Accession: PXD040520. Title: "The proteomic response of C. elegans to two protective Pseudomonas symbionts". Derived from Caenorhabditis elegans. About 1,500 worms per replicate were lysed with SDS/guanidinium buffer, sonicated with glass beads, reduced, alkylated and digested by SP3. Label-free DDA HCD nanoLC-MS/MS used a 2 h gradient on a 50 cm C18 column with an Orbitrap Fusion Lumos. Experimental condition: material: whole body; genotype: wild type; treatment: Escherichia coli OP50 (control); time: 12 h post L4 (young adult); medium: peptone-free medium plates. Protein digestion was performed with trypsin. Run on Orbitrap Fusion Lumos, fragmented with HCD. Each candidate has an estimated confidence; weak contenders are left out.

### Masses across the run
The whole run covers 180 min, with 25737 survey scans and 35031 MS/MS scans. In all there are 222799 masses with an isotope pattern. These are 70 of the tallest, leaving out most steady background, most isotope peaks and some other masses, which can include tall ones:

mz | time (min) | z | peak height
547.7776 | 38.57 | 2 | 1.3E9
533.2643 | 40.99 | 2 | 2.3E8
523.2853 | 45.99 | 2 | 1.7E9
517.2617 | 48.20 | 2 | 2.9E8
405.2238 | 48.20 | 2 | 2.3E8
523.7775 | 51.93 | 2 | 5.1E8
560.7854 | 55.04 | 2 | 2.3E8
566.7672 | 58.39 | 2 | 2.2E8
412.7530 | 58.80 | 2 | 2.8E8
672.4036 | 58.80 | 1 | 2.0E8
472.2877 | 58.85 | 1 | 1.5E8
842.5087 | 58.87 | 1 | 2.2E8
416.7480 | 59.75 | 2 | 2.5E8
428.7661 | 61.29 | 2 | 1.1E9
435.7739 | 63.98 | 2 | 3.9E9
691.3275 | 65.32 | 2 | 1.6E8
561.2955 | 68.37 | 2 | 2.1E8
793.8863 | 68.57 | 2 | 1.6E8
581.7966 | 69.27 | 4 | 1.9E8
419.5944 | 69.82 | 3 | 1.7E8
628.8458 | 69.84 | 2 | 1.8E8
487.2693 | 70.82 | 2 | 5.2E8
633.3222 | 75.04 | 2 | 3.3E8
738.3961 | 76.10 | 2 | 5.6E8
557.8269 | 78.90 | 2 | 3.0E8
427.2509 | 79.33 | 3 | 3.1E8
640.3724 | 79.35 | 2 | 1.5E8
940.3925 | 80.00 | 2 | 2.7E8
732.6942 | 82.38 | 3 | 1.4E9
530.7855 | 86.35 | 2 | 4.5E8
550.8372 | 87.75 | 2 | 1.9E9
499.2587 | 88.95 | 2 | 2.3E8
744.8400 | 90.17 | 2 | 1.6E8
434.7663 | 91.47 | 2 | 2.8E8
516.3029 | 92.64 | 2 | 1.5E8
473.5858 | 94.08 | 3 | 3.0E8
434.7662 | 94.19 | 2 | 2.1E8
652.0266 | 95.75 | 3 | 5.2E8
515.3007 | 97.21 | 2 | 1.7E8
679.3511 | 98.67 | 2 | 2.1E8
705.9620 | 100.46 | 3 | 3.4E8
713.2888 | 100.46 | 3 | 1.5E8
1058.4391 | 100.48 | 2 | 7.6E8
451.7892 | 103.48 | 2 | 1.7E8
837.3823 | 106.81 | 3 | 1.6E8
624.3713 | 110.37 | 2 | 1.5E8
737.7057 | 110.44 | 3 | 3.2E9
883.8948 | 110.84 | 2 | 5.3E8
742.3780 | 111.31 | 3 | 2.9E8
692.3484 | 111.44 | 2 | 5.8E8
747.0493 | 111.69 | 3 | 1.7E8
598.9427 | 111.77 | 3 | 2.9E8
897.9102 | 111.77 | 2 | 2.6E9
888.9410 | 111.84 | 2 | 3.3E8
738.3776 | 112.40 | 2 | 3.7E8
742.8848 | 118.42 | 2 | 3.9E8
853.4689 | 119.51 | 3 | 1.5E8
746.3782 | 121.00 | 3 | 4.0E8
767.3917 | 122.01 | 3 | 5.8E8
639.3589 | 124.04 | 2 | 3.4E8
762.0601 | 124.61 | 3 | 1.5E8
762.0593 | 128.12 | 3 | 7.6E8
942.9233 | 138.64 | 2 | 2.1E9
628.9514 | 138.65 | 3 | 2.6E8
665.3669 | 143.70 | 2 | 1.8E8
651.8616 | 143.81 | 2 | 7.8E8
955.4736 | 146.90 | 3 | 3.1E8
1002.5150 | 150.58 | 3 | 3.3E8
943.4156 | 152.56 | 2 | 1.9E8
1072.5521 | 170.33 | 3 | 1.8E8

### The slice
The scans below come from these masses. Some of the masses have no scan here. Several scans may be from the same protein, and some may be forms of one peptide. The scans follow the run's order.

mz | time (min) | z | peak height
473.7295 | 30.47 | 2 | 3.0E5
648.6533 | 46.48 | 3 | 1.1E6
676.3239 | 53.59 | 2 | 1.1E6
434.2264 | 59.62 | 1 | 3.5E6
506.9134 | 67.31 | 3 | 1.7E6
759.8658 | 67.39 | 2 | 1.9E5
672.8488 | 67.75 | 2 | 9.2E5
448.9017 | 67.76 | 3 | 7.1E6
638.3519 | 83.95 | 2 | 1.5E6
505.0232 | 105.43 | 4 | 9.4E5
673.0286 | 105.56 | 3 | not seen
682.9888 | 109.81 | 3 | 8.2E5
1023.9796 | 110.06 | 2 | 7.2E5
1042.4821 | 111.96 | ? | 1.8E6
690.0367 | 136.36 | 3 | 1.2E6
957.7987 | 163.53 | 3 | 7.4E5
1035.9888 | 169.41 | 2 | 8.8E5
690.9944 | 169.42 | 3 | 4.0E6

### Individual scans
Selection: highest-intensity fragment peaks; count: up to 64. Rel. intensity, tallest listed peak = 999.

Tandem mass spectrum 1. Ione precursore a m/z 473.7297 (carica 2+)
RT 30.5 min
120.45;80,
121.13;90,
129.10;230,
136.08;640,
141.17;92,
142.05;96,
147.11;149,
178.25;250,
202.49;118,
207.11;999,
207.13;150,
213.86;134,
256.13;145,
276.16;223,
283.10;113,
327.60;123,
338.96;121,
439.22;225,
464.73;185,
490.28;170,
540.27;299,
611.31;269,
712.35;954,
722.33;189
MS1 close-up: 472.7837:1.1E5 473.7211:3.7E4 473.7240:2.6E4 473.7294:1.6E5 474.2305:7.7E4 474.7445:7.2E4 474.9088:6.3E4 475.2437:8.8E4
Peptide: AYTATYEK
Probability: 0.99
Fragment matches: y1-H2O 129.10 | Imm-Y 136.08 | y1 147.11 | a2 207.11 | y2 276.16 | y3 439.22 | parent-H2O^2 464.73 | y4 540.27 | y5 611.31 | y6 712.35

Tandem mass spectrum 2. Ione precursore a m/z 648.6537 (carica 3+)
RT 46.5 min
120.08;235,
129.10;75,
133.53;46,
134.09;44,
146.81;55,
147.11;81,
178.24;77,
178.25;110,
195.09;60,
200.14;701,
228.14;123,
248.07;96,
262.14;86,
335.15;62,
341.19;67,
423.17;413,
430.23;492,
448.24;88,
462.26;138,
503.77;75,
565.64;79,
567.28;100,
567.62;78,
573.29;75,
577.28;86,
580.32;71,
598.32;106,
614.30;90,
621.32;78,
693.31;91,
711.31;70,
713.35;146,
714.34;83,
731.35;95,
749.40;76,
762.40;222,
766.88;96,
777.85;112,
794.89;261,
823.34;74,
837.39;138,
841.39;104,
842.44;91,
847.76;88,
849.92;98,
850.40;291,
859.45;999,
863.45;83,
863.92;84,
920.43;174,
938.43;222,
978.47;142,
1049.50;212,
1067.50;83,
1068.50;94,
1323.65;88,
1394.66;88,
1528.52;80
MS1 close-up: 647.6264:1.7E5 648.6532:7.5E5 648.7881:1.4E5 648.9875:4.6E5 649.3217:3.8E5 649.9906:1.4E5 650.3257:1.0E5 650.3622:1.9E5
Peptide: NIQGHASETFPGKDTVDK
Probability: 0.99
Fragment matches: Imm-F 120.08 | y1-H2O 129.10 | y1 147.11 | int. GH 195.09 | a2 200.14 | b2 228.14 | y2 262.14 | y8^2 430.23 | y4 462.26 | y9^2 503.77 | y5 577.28 | b6 621.32 | y7 762.40 | y15^2 794.89 | b8 837.39 | y8-NH3 842.44 | y16-H2O^2 849.92 | y16-NH3^2 850.40 | y8 859.45 | b9-H2O 920.43 | b9 938.43 | b10-H2O 1067.50 | b10-H2O 13C 1068.50 | y12 1323.65 | y13 1394.66
Apparently also in the isolation window: SC[Carbamidomethyl]ADNTTVLC[Carbamidomethyl]R/2 at m/z 648.79, with b2 248.07 | y2 335.15 | y3 448.24 | y6 749.40 | y8 978.47 | y9 1049.50

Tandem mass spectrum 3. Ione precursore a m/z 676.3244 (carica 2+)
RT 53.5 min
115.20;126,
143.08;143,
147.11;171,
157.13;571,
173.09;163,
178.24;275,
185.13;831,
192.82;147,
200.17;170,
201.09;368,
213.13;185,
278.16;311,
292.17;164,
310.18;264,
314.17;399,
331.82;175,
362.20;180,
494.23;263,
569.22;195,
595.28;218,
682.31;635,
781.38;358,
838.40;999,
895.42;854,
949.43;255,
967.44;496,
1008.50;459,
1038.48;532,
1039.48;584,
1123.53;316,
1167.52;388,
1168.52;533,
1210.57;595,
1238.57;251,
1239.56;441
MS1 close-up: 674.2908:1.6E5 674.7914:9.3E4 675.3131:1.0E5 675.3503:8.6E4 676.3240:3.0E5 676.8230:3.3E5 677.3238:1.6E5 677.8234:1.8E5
Peptide: IAEAEGVSTSEMK
Probability: 0.99
Fragment matches: y1 147.11 | a2 157.13 | int. AE-CO 173.09 | b2 185.13 | int. AE 201.09 | y2 278.16 | b3 314.17 | y4 494.23 | y5 595.28 | y6 682.31 | y7 781.38 | y8 838.40 | y9-H2O 949.43 | y9 967.44 | y10 1038.48 | y10 13C 1039.48 | y11 1167.52 | y11 13C 1168.52 | y12 1238.57

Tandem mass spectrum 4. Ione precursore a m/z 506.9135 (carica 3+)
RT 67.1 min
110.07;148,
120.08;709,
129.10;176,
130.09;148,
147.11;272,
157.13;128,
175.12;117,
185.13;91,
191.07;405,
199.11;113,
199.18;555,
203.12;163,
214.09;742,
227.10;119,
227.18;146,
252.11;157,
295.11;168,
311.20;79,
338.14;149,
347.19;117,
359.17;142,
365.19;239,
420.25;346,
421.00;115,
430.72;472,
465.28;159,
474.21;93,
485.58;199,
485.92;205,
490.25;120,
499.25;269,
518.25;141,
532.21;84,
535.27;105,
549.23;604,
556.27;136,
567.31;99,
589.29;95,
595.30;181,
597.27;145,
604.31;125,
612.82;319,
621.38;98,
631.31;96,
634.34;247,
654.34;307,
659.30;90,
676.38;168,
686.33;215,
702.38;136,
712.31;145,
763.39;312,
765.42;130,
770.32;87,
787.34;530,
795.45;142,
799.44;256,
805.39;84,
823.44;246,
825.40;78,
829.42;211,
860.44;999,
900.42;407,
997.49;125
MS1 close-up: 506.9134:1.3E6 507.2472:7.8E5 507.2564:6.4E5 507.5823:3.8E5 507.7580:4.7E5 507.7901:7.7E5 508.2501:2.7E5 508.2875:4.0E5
Peptide: FM[Oxidation]LNHPEVDSSVK
Probability: 0.99
Fragment matches: Imm-H 110.07 | Imm-F 120.08 | y1-H2O 129.10 | y1-NH3 130.09 | y1 147.11 | b2 295.11 | int. LNH 365.19 | y4 420.25 | y8^2 430.72 | parent-CH4SO^3 485.58 | parent-CH4SO^3 13C 485.92 | y9-H2O^2 490.25 | y9^2 499.25 | y5-NH3 518.25 | y5 535.27 | y10^2 556.27 | b5-CH4SO 595.30 | y11-NH3^2 604.31 | y11^2 612.82 | a5 631.31 | y6 634.34 | y12-CH4SO^2 654.34 | b5 659.30 | y12^2 686.33 | y7 763.39 | y8 860.44 | y9 997.49

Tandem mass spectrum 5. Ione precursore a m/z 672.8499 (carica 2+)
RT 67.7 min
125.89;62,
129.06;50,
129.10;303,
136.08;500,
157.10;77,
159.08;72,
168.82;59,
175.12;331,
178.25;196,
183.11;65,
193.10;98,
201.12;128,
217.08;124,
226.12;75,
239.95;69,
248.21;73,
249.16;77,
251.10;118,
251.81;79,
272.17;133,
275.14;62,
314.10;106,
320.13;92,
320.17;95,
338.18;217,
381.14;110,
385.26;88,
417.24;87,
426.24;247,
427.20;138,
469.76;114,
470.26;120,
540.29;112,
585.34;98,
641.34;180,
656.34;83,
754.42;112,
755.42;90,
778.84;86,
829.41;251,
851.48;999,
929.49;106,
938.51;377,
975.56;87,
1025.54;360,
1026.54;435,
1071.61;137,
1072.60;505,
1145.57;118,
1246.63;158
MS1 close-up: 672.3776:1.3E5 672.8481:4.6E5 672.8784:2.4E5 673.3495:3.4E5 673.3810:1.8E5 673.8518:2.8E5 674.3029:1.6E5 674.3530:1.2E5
Peptide: VGYSSPLTLHDR
Probability: 0.99
Fragment matches: a2 129.10 | Imm-Y 136.08 | b2 157.10 | y1 175.12 | int. YS 251.10 | b3 320.17 | y7-H2O^2 417.24 | y7^2 426.24 | y8^2 469.76 | y8^2 13C 470.26 | y4 540.29 | y5 641.34 | y6 754.42 | y7 851.48 | y8 938.51 | y9 1025.54 | y9 13C 1026.54

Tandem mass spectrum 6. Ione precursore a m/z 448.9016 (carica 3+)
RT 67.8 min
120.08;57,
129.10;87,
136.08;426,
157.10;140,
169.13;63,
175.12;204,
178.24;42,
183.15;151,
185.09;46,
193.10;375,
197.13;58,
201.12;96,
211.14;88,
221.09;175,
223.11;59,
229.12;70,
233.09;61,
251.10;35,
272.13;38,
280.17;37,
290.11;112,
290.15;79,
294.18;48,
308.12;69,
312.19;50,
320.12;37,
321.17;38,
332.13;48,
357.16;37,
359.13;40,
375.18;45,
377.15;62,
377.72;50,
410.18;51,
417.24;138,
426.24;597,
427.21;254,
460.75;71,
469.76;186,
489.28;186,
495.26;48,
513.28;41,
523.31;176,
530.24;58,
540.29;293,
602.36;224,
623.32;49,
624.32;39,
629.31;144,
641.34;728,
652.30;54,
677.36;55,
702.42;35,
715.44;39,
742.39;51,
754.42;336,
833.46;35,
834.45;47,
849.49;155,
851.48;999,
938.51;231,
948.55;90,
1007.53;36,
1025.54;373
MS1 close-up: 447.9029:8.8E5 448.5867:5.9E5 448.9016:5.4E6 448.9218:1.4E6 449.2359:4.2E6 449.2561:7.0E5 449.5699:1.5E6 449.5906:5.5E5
Same neutral mass as scan 5, in a different charge state and at about the same time. The peaks in common include that scan's y4, y5, y6, y7, y7^2, y8, y8^2 and y9.
Peptide: VGYSSPLTLHDR
Probability: 0.99
Fragment matches: a2 129.10 | Imm-Y 136.08 | b2 157.10 | y1 175.12 | int. PL-CO 183.15 | int. SP 185.09 | int. GY-CO 193.10 | int. PL 211.14 | int. GY 221.09 | int. YS-CO 223.11 | int. YS-H2O 233.09 | int. YS 251.10 | int. GYS-H2O 290.11 | y2 290.15 | int. PLT-H2O 294.18 | int. GYS 308.12 | int. PLT 312.19 | y5^2 321.17 | y6^2 377.72 | y3-NH3 410.18 | y7-H2O^2 417.24 | y7^2 426.24 | y3 427.21 | y8-H2O^2 460.75 | y8^2 469.76 | y9^2 513.28 | y4 540.29 | y11^2 623.32 | y5-NH3 624.32 | y5 641.34 | int. PLTLHD 677.36 | y6 754.42 | y7-H2O 833.46 | y7-NH3 834.45 | y7 851.48 | y8 938.51 | y9-H2O 1007.53 | y9 1025.54

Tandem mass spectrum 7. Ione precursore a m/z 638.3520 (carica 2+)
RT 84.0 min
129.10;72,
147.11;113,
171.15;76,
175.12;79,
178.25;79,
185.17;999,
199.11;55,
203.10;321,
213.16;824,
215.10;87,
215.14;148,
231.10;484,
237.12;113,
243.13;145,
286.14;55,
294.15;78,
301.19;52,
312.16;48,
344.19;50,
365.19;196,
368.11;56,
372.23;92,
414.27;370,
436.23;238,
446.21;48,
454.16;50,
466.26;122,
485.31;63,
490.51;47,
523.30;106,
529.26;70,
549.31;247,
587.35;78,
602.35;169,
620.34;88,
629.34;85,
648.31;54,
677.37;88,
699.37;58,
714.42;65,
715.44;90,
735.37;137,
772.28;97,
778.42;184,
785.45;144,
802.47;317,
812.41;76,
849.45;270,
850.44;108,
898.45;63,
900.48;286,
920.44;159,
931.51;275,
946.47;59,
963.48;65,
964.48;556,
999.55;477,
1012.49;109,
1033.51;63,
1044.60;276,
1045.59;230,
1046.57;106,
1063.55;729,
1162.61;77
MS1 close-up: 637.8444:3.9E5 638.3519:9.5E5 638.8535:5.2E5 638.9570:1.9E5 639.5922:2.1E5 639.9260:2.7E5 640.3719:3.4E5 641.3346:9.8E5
Peptide: IVVDATQLAAM[Oxidation]K
Probability: 0.99
Fragment matches: y1-H2O 129.10 | y1 147.11 | a2 185.17 | b2 213.16 | int. VD 215.10 | int. VDA 286.14 | y2 294.15 | y3-CH4SO 301.19 | y3 365.19 | y4-CH4SO 372.23 | y4 436.23 | y5-CH4SO 485.31 | y5 549.31 | y6 677.37 | y7-CH4SO 714.42 | y7 778.42 | y8-CH4SO 785.45 | y8 849.45 | y9-CH4SO 900.48 | y9-H2O 946.47 | y9 964.48 | y10-CH4SO 999.55 | y10 1063.55 | y11 1162.61

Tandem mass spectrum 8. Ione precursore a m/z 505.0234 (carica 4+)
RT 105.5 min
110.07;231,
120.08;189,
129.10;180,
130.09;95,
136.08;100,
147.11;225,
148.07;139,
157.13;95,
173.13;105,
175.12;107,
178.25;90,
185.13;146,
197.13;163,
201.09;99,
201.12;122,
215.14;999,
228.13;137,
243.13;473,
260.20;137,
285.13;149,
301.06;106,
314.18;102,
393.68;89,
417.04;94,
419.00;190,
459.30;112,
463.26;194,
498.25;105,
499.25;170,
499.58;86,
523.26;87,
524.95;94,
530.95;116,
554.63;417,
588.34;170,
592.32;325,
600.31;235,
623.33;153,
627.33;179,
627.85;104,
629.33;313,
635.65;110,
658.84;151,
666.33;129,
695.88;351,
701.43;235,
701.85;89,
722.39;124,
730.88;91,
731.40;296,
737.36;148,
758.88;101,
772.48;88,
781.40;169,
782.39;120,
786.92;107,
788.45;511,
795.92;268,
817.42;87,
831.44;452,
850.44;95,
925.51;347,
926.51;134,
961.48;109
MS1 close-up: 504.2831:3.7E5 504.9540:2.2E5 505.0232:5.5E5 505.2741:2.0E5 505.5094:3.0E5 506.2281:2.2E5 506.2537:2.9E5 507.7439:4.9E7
Peptide: LELAEAHNTIHSLEAQLK
Probability: 0.99
Fragment matches: Imm-H 110.07 | y1-H2O 129.10 | y1-NH3 130.09 | y1 147.11 | int. LA-CO 157.13 | int. SL-CO 173.13 | int. LA 185.13 | int. AE 201.09 | int. SL 201.12 | a2 215.14 | b2 243.13 | y2 260.20 | y4 459.30 | y8^2 463.26 | y14^3 530.95 | y15^3 554.63 | y5 588.34 | y16^3 592.32 | b12^2 658.84 | y12^2 695.88 | y13-H2O^2 722.39 | y13^2 731.40 | y14-H2O^2 786.92 | y7 788.45 | y14^2 795.92 | y15^2 831.44 | y8 925.51 | b9-H2O 961.48

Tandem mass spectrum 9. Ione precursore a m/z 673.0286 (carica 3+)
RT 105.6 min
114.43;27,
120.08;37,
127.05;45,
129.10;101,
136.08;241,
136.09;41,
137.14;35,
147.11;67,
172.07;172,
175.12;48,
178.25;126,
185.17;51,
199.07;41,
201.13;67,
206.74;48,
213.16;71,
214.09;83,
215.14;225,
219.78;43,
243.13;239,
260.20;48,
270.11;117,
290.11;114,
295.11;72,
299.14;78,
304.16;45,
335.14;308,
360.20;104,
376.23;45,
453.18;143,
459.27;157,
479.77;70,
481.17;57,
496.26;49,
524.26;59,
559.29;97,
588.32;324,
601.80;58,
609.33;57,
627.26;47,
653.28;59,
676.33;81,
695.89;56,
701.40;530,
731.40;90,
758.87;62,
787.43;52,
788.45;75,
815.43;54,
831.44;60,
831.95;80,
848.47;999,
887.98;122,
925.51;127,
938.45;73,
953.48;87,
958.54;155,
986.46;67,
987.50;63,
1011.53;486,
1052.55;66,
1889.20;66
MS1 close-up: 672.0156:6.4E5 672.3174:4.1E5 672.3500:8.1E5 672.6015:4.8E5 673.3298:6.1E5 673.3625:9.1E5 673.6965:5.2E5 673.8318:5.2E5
The same neutral mass as scan 8, in a different charge state and at about the same time. Shared peaks include scan 8's b2, y1, y2, y7, y8, y12^2, y13^2 and y15^2.
Peptide: LELAEAHNTIHSLEAQLK
Probability: 0.90
Fragment matches: y1-H2O 129.10 | y1 147.11 | a2 215.14 | b2 243.13 | y2 260.20 | b6-H2O 609.33 | y12^2 695.89 | y13^2 731.40 | y7 788.45 | y15^2 831.44 | y15^2 13C 831.95 | y16^2 887.98 | y8 925.51
Apparently also in the isolation window: GNYYFIEVNAR/2 at m/z 673.33, with b2 172.07 | y1 175.12 | b3 335.14 | y3 360.20 | y4 459.27 | y5 588.32 | y6 701.40 | y7 848.47 | y8 1011.53

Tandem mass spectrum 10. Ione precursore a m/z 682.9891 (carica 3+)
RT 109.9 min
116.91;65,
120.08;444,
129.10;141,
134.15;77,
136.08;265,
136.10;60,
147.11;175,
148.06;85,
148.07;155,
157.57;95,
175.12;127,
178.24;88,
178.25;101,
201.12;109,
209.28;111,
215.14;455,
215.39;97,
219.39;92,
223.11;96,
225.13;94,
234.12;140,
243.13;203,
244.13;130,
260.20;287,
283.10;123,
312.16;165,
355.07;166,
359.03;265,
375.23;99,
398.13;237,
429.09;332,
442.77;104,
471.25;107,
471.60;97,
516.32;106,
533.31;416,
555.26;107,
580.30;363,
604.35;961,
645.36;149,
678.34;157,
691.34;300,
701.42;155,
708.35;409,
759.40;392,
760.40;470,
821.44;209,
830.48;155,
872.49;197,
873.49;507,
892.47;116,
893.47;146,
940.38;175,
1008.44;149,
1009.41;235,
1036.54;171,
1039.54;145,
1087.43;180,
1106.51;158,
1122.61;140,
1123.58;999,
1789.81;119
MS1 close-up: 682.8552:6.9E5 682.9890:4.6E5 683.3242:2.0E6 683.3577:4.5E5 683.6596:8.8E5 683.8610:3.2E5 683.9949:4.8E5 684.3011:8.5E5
Peptide: VTSM[Oxidation]DSELEFAIQSSTTGK
Probability: 0.90
Fragment matches: Imm-F 120.08 | y1-H2O 129.10 | y1 147.11 | b2 201.12 | y6 580.30 | y7-NH3 691.34 | y7 708.35 | y8 821.44 | y9 892.47 | y10 1039.54

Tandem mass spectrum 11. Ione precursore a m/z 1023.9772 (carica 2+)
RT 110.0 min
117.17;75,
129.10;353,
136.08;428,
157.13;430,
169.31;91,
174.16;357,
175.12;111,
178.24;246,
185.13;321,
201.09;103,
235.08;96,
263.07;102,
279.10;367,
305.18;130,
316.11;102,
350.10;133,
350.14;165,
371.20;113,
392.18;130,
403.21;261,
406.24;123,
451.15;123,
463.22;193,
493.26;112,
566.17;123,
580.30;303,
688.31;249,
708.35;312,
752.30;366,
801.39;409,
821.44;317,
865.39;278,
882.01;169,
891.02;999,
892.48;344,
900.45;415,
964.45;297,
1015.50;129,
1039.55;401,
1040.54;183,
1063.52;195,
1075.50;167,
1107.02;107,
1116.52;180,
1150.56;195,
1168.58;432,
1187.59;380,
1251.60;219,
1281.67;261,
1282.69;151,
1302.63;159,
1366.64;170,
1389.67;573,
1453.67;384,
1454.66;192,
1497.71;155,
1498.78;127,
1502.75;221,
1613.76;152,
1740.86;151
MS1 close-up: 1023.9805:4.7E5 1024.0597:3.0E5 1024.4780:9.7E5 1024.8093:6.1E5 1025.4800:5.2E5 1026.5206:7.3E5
Same neutral mass as scan 10, at another charge and at about the same time. Recurring here: that scan's y6, y7, y8, y9 and y10.
Peptide: VTSM[Oxidation]DSELEFAIQSSTTGK
Probability: 0.99
Fragment matches: y1-H2O 129.10 | y3 305.18 | int. SM[Oxidation]D 350.10 | b4-CH4SO 371.20 | y4 406.24 | int. TSM[Oxidation]D 451.15 | y5 493.26 | y6 580.30 | y7 708.35 | y8 821.44 | y9 892.48 | y10 1039.55 | y11-H2O 1150.56 | y11 1168.58 | y12 1281.67

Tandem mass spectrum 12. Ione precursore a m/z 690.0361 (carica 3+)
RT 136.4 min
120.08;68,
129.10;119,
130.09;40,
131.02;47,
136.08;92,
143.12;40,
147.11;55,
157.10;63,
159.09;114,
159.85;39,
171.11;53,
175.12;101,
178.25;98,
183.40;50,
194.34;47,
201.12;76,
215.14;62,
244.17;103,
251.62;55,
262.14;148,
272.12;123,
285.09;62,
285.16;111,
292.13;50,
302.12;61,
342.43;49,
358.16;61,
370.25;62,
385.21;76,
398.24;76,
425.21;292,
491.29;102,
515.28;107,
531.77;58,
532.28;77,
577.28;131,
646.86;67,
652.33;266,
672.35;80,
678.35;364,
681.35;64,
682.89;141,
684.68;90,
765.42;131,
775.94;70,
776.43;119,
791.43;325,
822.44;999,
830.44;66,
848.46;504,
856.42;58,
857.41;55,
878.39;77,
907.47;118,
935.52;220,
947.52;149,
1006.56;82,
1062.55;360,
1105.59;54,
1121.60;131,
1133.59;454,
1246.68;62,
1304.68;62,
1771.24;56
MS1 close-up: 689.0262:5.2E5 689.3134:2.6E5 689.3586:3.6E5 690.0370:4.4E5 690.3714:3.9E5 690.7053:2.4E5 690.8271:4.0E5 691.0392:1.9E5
Peptide: KGTDLYLGVDALGLNIYDK
Probability: 0.99
Fragment matches: y1-H2O 129.10 | y1-NH3 130.09 | Imm-Y 136.08 | int. LG-CO 143.12 | y1 147.11 | int. GV 157.10 | int. LG 171.11 | y2 262.14 | int. GVD 272.12 | int. GLN 285.16 | int. LGLN 398.24 | y3 425.21 | b5 515.28 | b10^2 531.77 | y5 652.33 | b6 678.35 | y6 765.42 | b7 791.43 | y7 822.44 | b8-H2O 830.44 | b8 848.46 | y8 935.52 | b9 947.52 | y9 1006.56 | b10 1062.55 | a11 1105.59 | y10 1121.60 | b11 1133.59 | b12 1246.68

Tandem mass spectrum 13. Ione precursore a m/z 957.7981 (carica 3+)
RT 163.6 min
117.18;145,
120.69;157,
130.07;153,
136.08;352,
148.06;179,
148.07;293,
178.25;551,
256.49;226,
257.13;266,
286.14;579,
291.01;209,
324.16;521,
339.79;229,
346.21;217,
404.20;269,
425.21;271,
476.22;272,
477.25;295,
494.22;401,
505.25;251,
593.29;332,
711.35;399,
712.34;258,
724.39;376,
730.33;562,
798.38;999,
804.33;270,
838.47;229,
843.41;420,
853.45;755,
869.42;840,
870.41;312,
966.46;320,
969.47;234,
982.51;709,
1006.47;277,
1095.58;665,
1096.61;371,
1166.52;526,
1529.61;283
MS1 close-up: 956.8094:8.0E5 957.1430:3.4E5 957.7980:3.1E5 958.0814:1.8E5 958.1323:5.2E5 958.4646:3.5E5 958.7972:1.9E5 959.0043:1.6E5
Peptide: DGILSDEIYC[Carbamidomethyl]PPETSVLLASYAMQAK
Probability: 0.90
Fragment matches: Imm-Y 136.08 | b3 286.14 | int. PPE 324.16 | y3 346.21 | int. PPET 425.21 | y4 477.25 | y6 711.35 | b7 730.33 | y7 798.38 | b8 843.41 | y16^2 853.45 | y8 869.42 | y9 982.51 | b9 1006.47 | y10 1095.58 | b10 1166.52

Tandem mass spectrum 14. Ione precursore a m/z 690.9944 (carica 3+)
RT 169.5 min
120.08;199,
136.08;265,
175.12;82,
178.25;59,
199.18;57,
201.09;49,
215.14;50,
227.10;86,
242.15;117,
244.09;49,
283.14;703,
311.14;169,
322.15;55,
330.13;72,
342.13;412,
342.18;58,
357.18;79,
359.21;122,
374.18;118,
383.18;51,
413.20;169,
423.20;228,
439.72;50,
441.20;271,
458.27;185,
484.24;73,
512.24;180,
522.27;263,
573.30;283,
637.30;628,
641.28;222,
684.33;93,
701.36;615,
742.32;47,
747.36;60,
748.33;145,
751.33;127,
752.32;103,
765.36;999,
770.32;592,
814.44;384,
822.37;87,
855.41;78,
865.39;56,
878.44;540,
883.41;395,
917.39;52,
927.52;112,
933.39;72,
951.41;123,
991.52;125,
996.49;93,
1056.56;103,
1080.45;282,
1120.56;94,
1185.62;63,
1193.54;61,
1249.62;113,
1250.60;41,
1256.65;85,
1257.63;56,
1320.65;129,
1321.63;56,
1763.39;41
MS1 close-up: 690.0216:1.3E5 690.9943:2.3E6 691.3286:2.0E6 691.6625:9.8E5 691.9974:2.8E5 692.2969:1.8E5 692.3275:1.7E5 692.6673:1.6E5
Peptide: FYPEDVAEEIIQDVTM[Oxidation]R
Probability: 0.99
Fragment matches: Imm-F 120.08 | Imm-Y 136.08 | y1 175.12 | int. AE 201.09 | int. PE 227.10 | int. IQ 242.15 | int. QD 244.09 | a2 283.14 | b2 311.14 | y2 322.15 | int. AEE 330.13 | int. PED 342.13 | int. IQD 357.18 | y3-CH4SO 359.21 | y6-H2O^2 374.18 | y6^2 383.18 | y3 423.20 | y7^2 439.72 | int. PEDV 441.20 | y4-CH4SO 458.27 | int. PEDVA 512.24 | y4 522.27 | y5-CH4SO 573.30 | y5 637.30 | int. PEDVAE 641.28 | y12-H2O^2 701.36 | y6-H2O 747.36 | y6-NH3 748.33 | b6 751.33 | y6 765.36 | y7-CH4SO 814.44 | b7 822.37 | y7 878.44 | y8-CH4SO 927.52 | b8-H2O 933.39 | b8 951.41 | y8 991.52 | y9-CH4SO 1056.56 | b9 1080.45 | y9 1120.56 | y10-CH4SO 1185.62 | b10 1193.54 | y10 1249.62 | y11-CH4SO 1256.65 | y11 1320.65

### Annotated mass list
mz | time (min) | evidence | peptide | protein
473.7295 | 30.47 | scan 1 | AYTATYEK | rpn-7
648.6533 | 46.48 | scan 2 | NIQGHASETFPGKDTVDK | acs-4
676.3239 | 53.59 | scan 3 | IAEAEGVSTSEMK | acs-4
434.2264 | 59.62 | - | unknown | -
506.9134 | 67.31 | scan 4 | FM[Oxidation]LNHPEVDSSVK | rpn-7
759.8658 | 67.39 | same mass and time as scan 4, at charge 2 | FM[Oxidation]LNHPEVDSSVK | rpn-7
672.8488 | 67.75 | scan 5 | VGYSSPLTLHDR | acs-4
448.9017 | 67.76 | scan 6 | VGYSSPLTLHDR | acs-4
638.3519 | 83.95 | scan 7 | IVVDATQLAAM[Oxidation]K | rpn-7
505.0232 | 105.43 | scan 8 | LELAEAHNTIHSLEAQLK | erm-1
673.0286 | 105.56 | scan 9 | LELAEAHNTIHSLEAQLK | erm-1
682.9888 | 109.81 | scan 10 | VTSM[Oxidation]DSELEFAIQSSTTGK | erm-1
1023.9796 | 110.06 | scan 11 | VTSM[Oxidation]DSELEFAIQSSTTGK | erm-1
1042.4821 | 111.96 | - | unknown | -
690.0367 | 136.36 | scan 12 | KGTDLYLGVDALGLNIYDK | erm-1
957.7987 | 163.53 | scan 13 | DGILSDEIYC[Carbamidomethyl]PPETSVLLASYAMQAK | erm-1
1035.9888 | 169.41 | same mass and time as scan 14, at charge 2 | FYPEDVAEEIIQDVTM[Oxidation]R | erm-1
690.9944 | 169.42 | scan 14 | FYPEDVAEEIIQDVTM[Oxidation]R | erm-1

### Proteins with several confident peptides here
- Scans 1, 4 and 7: 3 peptides of 26S proteasome non-ATPase regulatory subunit 6 (rpn-7, Q20585). These scans cover residues 36-48, 77-88 and 137-144 of its 410 residues.
- Scans 2, 3, 5 and 6: 3 peptides of long-chain-fatty-acid--CoA ligase (acs-4, Q20121). These scans cover residues 80-97, 358-369 and 642-654 of its 731 residues.
- Scans 8, 9, 10, 11, 12, 13 and 14: 5 peptides of Moesin/ezrin/radixin homolog 1 (erm-1, G5EBK3). These scans cover residues 11-29, 86-102, 110-135, 214-232 and 358-375 of its 564 residues.